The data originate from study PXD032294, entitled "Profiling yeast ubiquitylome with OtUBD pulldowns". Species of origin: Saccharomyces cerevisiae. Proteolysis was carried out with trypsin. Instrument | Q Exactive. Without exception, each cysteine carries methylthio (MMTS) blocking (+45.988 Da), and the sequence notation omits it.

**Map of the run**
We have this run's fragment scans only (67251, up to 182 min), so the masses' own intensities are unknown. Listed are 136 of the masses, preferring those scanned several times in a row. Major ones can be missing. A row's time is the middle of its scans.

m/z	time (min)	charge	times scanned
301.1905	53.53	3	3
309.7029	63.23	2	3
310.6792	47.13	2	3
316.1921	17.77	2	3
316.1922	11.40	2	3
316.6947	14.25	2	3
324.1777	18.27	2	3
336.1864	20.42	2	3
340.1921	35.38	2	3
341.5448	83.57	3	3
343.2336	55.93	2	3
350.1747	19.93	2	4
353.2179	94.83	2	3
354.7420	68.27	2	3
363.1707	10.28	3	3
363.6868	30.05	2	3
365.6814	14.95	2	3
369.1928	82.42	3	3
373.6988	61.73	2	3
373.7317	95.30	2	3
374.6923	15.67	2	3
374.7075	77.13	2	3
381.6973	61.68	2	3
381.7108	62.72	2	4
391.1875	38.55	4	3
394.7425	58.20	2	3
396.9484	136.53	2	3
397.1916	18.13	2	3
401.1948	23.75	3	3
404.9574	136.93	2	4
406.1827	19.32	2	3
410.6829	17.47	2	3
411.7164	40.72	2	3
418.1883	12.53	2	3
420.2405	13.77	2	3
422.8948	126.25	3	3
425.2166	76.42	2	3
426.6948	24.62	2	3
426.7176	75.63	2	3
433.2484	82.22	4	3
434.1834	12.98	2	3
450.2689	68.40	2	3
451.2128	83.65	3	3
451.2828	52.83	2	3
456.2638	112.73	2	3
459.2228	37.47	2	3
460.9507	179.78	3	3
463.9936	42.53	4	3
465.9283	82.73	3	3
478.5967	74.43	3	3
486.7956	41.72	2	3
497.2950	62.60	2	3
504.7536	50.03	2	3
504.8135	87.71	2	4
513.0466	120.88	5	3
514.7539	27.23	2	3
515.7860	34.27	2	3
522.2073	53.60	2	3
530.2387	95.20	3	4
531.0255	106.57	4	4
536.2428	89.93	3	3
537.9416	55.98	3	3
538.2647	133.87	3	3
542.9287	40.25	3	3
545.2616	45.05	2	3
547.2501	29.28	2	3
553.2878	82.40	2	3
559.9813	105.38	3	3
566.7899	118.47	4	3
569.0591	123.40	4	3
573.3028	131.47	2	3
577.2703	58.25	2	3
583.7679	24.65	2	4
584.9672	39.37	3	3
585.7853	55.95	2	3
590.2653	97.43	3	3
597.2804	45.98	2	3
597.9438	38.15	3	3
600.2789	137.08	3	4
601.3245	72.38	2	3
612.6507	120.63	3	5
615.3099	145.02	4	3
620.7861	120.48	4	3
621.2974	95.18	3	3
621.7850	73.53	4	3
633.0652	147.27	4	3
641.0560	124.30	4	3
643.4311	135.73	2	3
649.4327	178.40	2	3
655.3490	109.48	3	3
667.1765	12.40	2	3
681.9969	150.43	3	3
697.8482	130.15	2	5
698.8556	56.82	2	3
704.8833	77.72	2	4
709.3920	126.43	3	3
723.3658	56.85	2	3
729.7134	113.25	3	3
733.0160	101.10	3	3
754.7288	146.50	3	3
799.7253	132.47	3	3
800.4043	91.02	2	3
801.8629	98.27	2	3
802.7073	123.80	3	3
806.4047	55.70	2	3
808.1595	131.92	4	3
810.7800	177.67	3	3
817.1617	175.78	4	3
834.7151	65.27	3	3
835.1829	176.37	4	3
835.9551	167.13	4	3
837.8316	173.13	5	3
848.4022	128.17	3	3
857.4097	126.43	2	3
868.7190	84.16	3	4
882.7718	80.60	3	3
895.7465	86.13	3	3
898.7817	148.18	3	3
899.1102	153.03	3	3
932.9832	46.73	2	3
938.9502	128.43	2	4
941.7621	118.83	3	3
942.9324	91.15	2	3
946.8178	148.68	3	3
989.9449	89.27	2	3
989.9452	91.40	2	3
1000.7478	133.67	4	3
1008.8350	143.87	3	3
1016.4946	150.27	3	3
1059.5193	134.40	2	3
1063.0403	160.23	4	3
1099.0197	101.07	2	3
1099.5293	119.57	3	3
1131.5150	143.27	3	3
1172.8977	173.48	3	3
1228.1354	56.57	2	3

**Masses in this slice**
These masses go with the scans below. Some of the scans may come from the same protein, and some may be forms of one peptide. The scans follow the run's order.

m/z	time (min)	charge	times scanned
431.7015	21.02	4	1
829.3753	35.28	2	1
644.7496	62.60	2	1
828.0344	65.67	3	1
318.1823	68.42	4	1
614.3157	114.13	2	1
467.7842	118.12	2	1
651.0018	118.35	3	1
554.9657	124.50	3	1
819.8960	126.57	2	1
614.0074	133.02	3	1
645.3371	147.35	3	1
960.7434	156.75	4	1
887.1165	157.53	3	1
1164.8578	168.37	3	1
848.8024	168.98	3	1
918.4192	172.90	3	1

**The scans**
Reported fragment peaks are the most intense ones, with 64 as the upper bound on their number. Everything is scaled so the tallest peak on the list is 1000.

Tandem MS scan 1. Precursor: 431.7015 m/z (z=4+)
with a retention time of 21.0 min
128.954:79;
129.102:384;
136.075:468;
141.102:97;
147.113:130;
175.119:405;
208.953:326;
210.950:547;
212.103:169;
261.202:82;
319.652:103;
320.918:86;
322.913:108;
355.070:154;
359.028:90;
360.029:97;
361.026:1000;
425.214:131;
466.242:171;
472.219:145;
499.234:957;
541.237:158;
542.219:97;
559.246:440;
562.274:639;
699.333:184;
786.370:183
Call: NKNDSPAPNSHHSYR
Match confidence: high
Close rivals: nothing close
Peaks accounted for:
Y immonium 136.08
y1 175.12
int PN 212.10
b6-H2O²⁺ 319.65
y3 425.21
b4 472.22
y8²⁺ 499.23
b5-H2O 541.24
b5-NH3 542.22
b5 559.25
y4 562.27
y5 699.33
y6 786.37

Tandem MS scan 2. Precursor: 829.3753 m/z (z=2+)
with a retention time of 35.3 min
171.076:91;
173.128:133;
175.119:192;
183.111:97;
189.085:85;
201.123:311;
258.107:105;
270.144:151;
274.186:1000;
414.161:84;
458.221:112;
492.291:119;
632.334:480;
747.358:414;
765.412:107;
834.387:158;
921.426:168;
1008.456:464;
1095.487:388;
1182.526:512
Call: VTSSTSSSSSN[Deamidated]GSVDVR
Match confidence: high
Close rivals: nothing close
Peaks accounted for:
int TS-H2O 171.08
a2 173.13
y1 175.12
b2-H2O 183.11
int TS 189.09
b2 201.12
b3-H2O 270.14
y2 274.19
b5-H2O 458.22
y6 632.33
y7 747.36
y8 834.39
y9 921.43
y10 1008.46
y11 1095.49
y12 1182.53

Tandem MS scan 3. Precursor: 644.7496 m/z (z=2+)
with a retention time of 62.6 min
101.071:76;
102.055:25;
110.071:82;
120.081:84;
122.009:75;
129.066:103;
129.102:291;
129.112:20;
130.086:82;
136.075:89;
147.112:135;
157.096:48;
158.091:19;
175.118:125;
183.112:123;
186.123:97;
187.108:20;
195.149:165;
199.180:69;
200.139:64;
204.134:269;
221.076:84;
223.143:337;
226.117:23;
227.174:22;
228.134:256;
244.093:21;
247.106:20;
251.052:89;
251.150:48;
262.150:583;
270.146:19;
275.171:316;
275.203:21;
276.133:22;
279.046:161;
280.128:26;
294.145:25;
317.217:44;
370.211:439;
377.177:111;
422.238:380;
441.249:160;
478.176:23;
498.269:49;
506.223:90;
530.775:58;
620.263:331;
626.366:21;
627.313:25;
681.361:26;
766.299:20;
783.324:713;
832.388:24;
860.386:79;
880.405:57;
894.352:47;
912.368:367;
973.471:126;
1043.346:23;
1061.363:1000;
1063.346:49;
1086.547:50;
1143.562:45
Call: AGVCEYNEDSR
Match confidence: high
Close rivals: nothing close
Peaks accounted for:
a2 101.07
E immonium 102.06
b2 129.07
int GV-CO 129.10
R immonium 129.11
Y immonium 136.08
int GV 157.10
y1-NH3 158.09
y1 175.12
a3 200.14
b3 228.13
int NE 244.09
int CE-CO 251.05
y2 262.15
int CE 279.05
y3 377.18
y4 506.22
y5 620.26
y6-NH3 766.30
y6 783.32
y7-H2O 894.35
y7 912.37
y8-H2O 1043.35
y8 1061.36

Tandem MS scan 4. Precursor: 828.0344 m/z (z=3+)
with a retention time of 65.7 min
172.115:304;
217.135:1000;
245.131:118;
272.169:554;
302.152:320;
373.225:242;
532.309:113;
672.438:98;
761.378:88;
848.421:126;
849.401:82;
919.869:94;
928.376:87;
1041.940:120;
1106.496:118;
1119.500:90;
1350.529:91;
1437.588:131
Call: MIGVLNNSSESDEEESNDEKQK
Match confidence: fairly high
Close rivals: nothing close
Peaks accounted for:
a2 217.14
b2 245.13
b3 302.15
y4 532.31
y6 761.38
y7 848.42
y9 1106.50
y20²⁺ 1119.50
y12 1437.59

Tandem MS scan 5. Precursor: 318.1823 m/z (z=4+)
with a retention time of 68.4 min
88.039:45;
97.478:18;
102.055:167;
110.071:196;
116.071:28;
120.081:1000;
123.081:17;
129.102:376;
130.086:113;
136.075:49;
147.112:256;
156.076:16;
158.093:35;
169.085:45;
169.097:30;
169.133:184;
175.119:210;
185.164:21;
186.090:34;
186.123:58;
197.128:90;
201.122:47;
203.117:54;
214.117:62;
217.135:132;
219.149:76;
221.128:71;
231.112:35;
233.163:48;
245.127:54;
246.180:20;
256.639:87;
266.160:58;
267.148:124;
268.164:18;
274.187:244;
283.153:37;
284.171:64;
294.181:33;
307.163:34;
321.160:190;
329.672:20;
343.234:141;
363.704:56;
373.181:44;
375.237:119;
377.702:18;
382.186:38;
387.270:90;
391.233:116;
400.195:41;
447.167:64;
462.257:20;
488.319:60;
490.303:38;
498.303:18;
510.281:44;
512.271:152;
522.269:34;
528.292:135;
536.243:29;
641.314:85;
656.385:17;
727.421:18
Call: RFAHEIELVR
Match confidence: high
Close rivals: nothing close
Peaks accounted for:
E immonium 102.06
H immonium 110.07
F immonium 120.08
y1-NH3 158.09
y1 175.12
b4²⁺ 256.64
y2 274.19
b5²⁺ 321.16
b6²⁺ 377.70
y3 387.27
y4-H2O 498.30
b4 512.27
b5 641.31

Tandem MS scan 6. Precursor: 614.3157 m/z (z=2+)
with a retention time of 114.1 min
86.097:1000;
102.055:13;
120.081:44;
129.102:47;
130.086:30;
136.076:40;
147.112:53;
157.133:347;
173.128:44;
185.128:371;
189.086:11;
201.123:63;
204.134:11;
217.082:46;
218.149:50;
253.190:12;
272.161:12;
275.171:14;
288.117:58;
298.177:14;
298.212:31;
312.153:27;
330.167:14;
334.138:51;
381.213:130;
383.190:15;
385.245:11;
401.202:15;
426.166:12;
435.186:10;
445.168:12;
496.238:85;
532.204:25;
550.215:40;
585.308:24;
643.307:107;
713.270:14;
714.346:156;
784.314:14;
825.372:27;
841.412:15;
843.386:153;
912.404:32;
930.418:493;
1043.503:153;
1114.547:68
Call: LAISEAFDYAK
Match confidence: high
Close rivals: nothing close
Peaks accounted for:
L/I immonium 86.10
E immonium 102.06
F immonium 120.08
y1-H2O 129.10
y1-NH3 130.09
Y immonium 136.08
y1 147.11
a2 157.13
b2 185.13
int SE-CO 189.09
y2-NH3 201.12
int SE 217.08
y2 218.15
int AIS 272.16
int SEA 288.12
b3 298.21
int ISE-H2O 312.15
int ISE 330.17
int AFD 334.14
y3 381.21
b4 385.25
int AISE 401.20
int FDY 426.17
int SEAF 435.19
y4 496.24
y5 643.31
y6 714.35
y7-H2O 825.37
y7 843.39
y8-H2O 912.40
y8 930.42
y9 1043.50
y10 1114.55

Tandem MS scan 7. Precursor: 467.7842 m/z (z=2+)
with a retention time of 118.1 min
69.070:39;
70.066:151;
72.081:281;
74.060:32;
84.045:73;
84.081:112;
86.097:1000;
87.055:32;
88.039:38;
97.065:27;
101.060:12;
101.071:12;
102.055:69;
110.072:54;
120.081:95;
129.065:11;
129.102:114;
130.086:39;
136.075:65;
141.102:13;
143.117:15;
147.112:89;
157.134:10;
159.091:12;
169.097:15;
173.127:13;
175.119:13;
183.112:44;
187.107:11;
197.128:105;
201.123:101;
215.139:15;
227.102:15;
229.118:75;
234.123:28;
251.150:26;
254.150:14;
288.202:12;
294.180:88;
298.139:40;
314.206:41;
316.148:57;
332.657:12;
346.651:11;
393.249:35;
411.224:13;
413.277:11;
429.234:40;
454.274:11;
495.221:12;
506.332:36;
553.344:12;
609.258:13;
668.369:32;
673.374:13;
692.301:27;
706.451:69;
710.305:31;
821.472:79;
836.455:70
Call: IDSILVFK
Match confidence: high
Close rivals: nothing close
Peaks accounted for:
V immonium 72.08
K-NH3 immonium 84.08
L/I immonium 86.10
D immonium 88.04
F immonium 120.08
y1-H2O 129.10
y1-NH3 130.09
y1 147.11
a2 201.12
b2 229.12
y2 294.18
b3-H2O 298.14
int SIL 314.21
b3 316.15
y3 393.25
b4-H2O 411.22
int SILV 413.28
b4 429.23
y4 506.33
y6 706.45
y7 821.47

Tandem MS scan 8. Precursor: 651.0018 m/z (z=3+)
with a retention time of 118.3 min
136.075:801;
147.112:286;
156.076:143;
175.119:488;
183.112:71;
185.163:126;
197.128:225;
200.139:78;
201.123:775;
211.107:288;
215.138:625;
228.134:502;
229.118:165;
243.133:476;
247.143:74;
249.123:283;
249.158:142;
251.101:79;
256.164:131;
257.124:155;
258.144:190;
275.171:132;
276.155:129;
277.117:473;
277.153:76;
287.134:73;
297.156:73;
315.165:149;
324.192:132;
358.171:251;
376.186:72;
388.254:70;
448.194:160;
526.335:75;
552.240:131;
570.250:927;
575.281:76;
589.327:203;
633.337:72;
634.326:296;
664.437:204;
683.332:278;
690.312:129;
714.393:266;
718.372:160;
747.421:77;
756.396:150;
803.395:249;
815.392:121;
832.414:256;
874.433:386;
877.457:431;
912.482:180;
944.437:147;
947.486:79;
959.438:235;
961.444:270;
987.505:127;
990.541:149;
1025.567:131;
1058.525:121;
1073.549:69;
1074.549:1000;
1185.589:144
Call: KLANVMGYLENESNLQK
Match confidence: high
Close rivals: nothing close
Peaks accounted for:
Y immonium 136.08
y1 147.11
y2-NH3 258.14
y2 275.17
int SNL-H2O 297.16
int SNL 315.17
y3 388.25
b5 526.34
y5 589.33
b7 714.39
y6 718.37
y7-NH3 815.39
y7 832.41
b8 877.46
y8-NH3 944.44
b9 990.54
y9 1074.55

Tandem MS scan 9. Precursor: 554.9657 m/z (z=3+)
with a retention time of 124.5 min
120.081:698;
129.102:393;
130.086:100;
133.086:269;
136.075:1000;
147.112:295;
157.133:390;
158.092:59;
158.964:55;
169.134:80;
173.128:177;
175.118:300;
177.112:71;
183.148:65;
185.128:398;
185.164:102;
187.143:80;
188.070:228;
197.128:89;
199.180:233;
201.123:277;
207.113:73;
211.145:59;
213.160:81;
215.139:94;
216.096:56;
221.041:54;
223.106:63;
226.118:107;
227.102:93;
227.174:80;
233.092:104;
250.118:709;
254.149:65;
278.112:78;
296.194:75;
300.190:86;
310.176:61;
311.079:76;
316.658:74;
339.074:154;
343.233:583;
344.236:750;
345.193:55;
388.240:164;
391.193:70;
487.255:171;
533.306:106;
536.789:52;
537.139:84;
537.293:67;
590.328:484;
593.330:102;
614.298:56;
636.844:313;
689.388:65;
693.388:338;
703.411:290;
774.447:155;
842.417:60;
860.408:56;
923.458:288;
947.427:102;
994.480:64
Call: NYLSLVIIDEDGRR
Match confidence: high
Close rivals: nothing close
Peaks accounted for:
Y immonium 136.08
y1-NH3 158.09
y1 175.12
a2 250.12
b2 278.11
int SLV 300.19
y5²⁺ 316.66
y3 388.24
b3 391.19
y8²⁺ 487.26
y9²⁺ 536.79
y9²⁺ iso1 537.29
y10²⁺ 593.33
y5-H2O 614.30
y11²⁺ 636.84
y12²⁺ 693.39
Probably mixed in: LACALGPAFAK/2 at m/z 554.29, with y1 147.11, b2 185.13, y5 533.31, y6 590.33, y7 703.41, y8 774.45, y10 994.48

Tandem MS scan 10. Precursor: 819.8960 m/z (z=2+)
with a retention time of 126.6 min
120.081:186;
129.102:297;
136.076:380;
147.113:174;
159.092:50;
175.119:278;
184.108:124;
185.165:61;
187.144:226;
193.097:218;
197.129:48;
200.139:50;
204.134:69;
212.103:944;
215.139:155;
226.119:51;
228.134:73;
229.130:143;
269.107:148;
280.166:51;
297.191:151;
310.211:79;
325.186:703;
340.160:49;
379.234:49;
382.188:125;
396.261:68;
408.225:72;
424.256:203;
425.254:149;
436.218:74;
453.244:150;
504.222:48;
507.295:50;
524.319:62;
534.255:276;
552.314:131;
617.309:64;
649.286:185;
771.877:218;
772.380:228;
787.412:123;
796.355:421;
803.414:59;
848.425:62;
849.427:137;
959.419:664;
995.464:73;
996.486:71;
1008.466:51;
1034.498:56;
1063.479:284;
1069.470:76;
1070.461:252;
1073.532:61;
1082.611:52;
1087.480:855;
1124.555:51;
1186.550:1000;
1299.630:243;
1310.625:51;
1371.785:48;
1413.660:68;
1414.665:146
Call: GAPNIVQYFDSNASR
Match confidence: high
Close rivals: nothing close
Peaks accounted for:
F immonium 120.08
Y immonium 136.08
y1 175.12
int PN-CO 184.11
int NI-CO 200.14
int PN 212.10
b3 226.12
int NI 228.13
int PNI 325.19
b4 340.16
int PNIV 424.26
b5-NH3 436.22
b5 453.24
a6 524.32
y5 534.26
b6 552.31
y6 649.29
y7 796.36
y8 959.42
y9-H2O 1069.47
y9-NH3 1070.46
y9 1087.48
y10 1186.55
y11 1299.63
y12 1413.66

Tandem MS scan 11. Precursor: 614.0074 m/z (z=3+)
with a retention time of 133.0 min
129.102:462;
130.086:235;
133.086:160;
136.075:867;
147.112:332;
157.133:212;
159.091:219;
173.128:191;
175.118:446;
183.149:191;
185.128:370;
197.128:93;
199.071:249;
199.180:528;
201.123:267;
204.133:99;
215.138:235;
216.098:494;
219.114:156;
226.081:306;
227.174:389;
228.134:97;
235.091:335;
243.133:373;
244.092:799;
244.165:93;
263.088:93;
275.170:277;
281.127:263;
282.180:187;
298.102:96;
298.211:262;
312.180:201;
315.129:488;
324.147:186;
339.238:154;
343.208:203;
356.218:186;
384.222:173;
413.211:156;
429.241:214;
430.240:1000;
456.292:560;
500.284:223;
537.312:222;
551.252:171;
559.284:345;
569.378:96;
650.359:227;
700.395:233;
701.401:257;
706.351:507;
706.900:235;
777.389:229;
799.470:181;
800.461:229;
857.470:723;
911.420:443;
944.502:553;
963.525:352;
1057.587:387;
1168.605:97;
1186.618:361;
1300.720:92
Call: NEALLIELSPLKEDAGK
Match confidence: high
Close rivals: nothing close
Peaks accounted for:
y1-H2O 129.10
y1-NH3 130.09
y1 147.11
y2 204.13
a2 216.10
b2-H2O 226.08
b2 244.09
y3 275.17
b3-NH3 298.10
int ALL 298.21
b3 315.13
int PLK 339.24
int LIE 356.22
y8²⁺ 429.24
y12²⁺ 650.36
y13²⁺ 706.90
y8 857.47
y9 944.50
y10 1057.59
y11 1186.62

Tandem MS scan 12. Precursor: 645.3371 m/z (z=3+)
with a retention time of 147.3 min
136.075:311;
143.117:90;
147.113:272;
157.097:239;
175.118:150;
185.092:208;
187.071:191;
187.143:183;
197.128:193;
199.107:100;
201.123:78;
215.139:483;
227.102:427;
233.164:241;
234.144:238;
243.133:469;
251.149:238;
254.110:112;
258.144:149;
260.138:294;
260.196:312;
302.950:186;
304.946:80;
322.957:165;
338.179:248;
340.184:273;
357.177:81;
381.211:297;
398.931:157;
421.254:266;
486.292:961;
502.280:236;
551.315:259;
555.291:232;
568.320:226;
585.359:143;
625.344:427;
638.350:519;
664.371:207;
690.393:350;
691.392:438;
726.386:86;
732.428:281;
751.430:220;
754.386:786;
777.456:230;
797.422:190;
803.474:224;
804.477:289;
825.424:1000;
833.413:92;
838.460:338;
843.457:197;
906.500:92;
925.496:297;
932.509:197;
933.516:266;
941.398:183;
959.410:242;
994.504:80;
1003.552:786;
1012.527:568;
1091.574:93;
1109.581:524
Call: HLGLFGEAPSSSLSGIFSK
Match confidence: high
Close rivals: nothing close
Peaks accounted for:
y1 147.11
y2 234.14
b2 251.15
int LSG 258.14
y3 381.21
b4 421.25
y5 551.32
y11²⁺ 555.29
b5 568.32
b6 625.34
y6 638.35
a7 726.39
y7 751.43
b7 754.39
b8 825.42
y8 838.46
y9 925.50
y10 1012.53
y11-H2O 1091.57
y11 1109.58

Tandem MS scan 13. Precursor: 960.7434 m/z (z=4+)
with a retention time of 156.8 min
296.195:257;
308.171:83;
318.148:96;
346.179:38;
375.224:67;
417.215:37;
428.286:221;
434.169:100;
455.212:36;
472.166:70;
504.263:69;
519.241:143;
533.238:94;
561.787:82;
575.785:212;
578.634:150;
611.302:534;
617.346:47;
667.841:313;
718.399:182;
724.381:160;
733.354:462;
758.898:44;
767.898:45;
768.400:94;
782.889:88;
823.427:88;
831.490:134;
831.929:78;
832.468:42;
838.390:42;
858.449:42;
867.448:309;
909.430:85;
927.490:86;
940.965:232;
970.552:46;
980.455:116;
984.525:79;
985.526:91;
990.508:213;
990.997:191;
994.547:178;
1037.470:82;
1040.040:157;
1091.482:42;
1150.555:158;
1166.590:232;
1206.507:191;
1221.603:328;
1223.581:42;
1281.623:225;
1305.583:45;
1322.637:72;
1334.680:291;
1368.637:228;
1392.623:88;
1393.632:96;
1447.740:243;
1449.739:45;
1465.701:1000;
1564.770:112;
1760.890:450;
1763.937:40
Call: AHVYTHEAAGLAILSQAM[Oxidation]VVPVVPSN[Deamidated]GDYLTLEDIK selected as M+1
Match confidence: fairly high
Close rivals: nothing close
Peaks accounted for:
int VVP 296.20
b3 308.17
int AM[Oxidation]V 318.15
int M[Oxidation]VV 346.18
y3 375.22
int AM[Oxidation]VV 417.22
int SQAM[Oxidation] 434.17
b8²⁺ 455.21
int PSN[Deamidated]GD 472.17
y4 504.26
b10²⁺ 519.24
b11²⁺ 575.79
b17³⁺ 578.63
b12²⁺ 611.30
y5 617.35
b13²⁺ 667.84
y6 718.40
b14²⁺ 724.38
y13²⁺ 733.35
b15-H2O²⁺ 758.90
b15²⁺ 767.90
b15²⁺ iso1 768.40
y14²⁺ 782.89
b16-NH3²⁺ 823.43
y7 831.49
b16²⁺ 831.93
b7 838.39
b17-H2O²⁺ 858.45
b17²⁺ 867.45
b8 909.43
b18²⁺ 940.97
b9 980.46
b19²⁺ 990.51
y8 994.55
b10 1037.47
b20²⁺ 1040.04
b11 1150.56
y10 1166.59
b12 1221.60
y11 1281.62
b13 1334.68
y12 1368.64
y13 1465.70
y14 1564.77
y16 1760.89

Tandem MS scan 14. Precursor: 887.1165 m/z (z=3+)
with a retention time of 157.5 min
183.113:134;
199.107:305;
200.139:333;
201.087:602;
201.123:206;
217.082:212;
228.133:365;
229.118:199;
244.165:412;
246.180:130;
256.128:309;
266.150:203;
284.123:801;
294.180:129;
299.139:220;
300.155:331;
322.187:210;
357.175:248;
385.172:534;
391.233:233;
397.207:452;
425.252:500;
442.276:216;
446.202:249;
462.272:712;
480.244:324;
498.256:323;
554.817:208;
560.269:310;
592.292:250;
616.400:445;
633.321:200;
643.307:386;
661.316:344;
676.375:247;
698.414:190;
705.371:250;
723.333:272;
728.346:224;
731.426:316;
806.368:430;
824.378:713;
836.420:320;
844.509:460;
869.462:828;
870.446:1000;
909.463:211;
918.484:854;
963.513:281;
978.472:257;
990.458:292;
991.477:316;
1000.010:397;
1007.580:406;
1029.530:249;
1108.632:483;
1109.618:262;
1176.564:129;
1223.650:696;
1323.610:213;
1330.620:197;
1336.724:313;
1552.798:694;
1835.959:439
Call: TPGELYYPSVSELDTYLDKELVK
Match confidence: high
Close rivals: nothing close
Peaks accounted for:
b2 199.11
int LD-CO 201.12
int SE 217.08
a3 228.13
int LD 229.12
y2 246.18
b3 256.13
int PGE 284.12
int GEL 300.16
a4 357.18
b4 385.17
int PGEL 397.21
b5-H2O 480.24
b5 498.26
y9²⁺ 554.82
int PGELY 560.27
y5 616.40
a6 633.32
b6-H2O 643.31
b6 661.32
int PGELYY 723.33
y6 731.43
b7-H2O 806.37
b7 824.38
y7 844.51
y16²⁺ 918.48
b9-H2O 990.46
y17²⁺ 1000.01
y8 1007.58
y9 1108.63
b11-H2O 1176.56
y10 1223.65
b12 1323.61
y11 1336.72
y13 1552.80
y16 1835.96

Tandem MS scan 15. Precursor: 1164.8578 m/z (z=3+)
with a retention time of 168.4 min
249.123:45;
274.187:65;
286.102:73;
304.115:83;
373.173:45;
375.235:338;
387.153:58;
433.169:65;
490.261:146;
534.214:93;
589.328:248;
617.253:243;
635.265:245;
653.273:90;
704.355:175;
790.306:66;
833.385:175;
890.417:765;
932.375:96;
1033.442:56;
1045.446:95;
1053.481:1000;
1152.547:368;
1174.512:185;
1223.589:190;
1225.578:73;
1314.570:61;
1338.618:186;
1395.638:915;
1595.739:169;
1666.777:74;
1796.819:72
Call: SDTFTTPTAEMMEAALEASIGDAVYGEDVDTVR
Match confidence: high
Close rivals: nothing close
Peaks accounted for:
int TF 249.12
y2 274.19
b3-H2O 286.10
b3 304.12
int SIGD 373.17
y3 375.24
b4-H2O 433.17
y4 490.26
b5-H2O 534.21
y5 589.33
b6-H2O 635.27
b6 653.27
y6 704.36
y7 833.39
y8 890.42
b10-H2O 1033.44
y9 1053.48
y10 1152.55
y11 1223.59
y12 1338.62
y13 1395.64
y15 1595.74
y16 1666.78

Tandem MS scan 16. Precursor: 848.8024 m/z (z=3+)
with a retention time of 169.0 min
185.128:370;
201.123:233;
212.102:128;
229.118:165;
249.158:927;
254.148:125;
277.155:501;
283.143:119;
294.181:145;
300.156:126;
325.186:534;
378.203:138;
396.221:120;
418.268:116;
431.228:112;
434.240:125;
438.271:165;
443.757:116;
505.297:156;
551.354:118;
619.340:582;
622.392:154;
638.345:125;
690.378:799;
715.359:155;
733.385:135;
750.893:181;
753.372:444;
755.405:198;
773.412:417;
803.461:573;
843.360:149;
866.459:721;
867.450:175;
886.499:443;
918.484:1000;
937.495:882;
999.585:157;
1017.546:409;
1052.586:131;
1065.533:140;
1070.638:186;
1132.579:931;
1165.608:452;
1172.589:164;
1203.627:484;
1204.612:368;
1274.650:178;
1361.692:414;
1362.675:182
Call: YLTAPNIILAISAADVDLANSSALK
Match confidence: high
Close rivals: nothing close
Peaks accounted for:
int LA 185.13
y4-NH3²⁺ 201.12
int PN 212.10
int DL 229.12
a2 249.16
b2 277.16
int DLA 300.16
int PNI 325.19
b3 378.20
int APNI 396.22
y4 418.27
b4-H2O 431.23
int PNII 438.27
y5 505.30
int PNIIL 551.35
y6 619.34
int PNIILA 622.39
y7 690.38
b7-H2O 755.41
b7 773.41
y8 803.46
b8 886.50
y9 918.48
b9 999.59
y10 1017.55
b10 1070.64
y11 1132.58
y12 1203.63
y13 1274.65
y14 1361.69

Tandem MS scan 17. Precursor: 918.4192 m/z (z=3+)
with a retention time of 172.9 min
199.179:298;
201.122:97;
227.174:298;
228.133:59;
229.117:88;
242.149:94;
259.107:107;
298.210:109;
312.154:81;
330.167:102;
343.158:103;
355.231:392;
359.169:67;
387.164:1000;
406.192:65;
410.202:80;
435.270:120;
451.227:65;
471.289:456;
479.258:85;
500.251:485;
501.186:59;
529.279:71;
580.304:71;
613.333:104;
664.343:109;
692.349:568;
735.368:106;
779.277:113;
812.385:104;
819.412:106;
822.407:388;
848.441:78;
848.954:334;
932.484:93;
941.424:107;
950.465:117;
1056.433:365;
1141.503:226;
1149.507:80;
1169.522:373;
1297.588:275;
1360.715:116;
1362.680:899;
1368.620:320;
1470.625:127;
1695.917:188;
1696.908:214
Call: FRGPAYPSNSDYDIIDECLDLFR selected as M+1
Match confidence: fairly high
Close rivals: nothing close
Peaks accounted for:
y3 435.27
b5 529.28
b6 692.35
y6 812.39
y7 941.42
y8 1056.43
y9 1169.52
b13 1470.63

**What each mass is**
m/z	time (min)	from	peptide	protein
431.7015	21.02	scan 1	NKNDSPAPNSHHSYR	AKL1
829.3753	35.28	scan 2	VTSSTSSSSSN[Deamidated]GSVDVR	PEP8
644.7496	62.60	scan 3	AGVCEYNEDSR	RPN13
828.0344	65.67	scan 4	MIGVLNNSSESDEEESNDEKQK	RPN13
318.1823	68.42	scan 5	RFAHEIELVR	DPS1
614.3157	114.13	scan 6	LAISEAFDYAK	GLY1
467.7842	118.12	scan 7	IDSILVFK	MGM1
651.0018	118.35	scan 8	KLANVMGYLENESNLQK	MGM1
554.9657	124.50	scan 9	NYLSLVIIDEDGRR	PEP8
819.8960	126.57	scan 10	GAPNIVQYFDSNASR	AKL1
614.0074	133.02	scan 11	NEALLIELSPLKEDAGK	AKL1
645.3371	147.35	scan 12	HLGLFGEAPSSSLSGIFSK	MGM1
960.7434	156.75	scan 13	AHVYTHEAAGLAILSQAM[Oxidation]VVPVVPSN[Deamidated]GDYLTLEDIK selected as M+1	GLY1
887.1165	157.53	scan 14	TPGELYYPSVSELDTYLDKELVK	AKL1
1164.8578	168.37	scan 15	SDTFTTPTAEMMEAALEASIGDAVYGEDVDTVR	GLY1
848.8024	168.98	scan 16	YLTAPNIILAISAADVDLANSSALK	MGM1
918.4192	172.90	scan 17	FRGPAYPSNSDYDIIDECLDLFR selected as M+1	ARC18

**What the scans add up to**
- Scans 1, 10, 11 and 14: 4 peptides of Serine/threonine-protein kinase AKL1 (AKL1, P38080). These scans cover residues 103-117, 471-493, 793-809 and 981-995 of its 1108 residues.
- Scans 2 and 9: 2 peptides of Carboxypeptidase Y-deficient protein 8 (PEP8, P40335). These scans cover residues 94-110 and 353-366 of its 379 residues.
- Scans 3 and 4: 2 peptides of 26S proteasome regulatory subunit RPN13 (RPN13, O13563). These scans cover residues 12-22 and 125-146 of its 156 residues.
- Scans 6, 13 and 15: 3 peptides of Low specificity L-threonine aldolase (GLY1, P37303). These scans cover residues 19-51, 96-131 and 342-352 of its 387 residues.
- Scans 7, 8, 12 and 16: 4 peptides of Dynamin-like GTPase MGM1, mitochondrial (MGM1, P32266). These scans cover residues 344-368, 425-443, 724-740 and 864-871 of its 881 residues.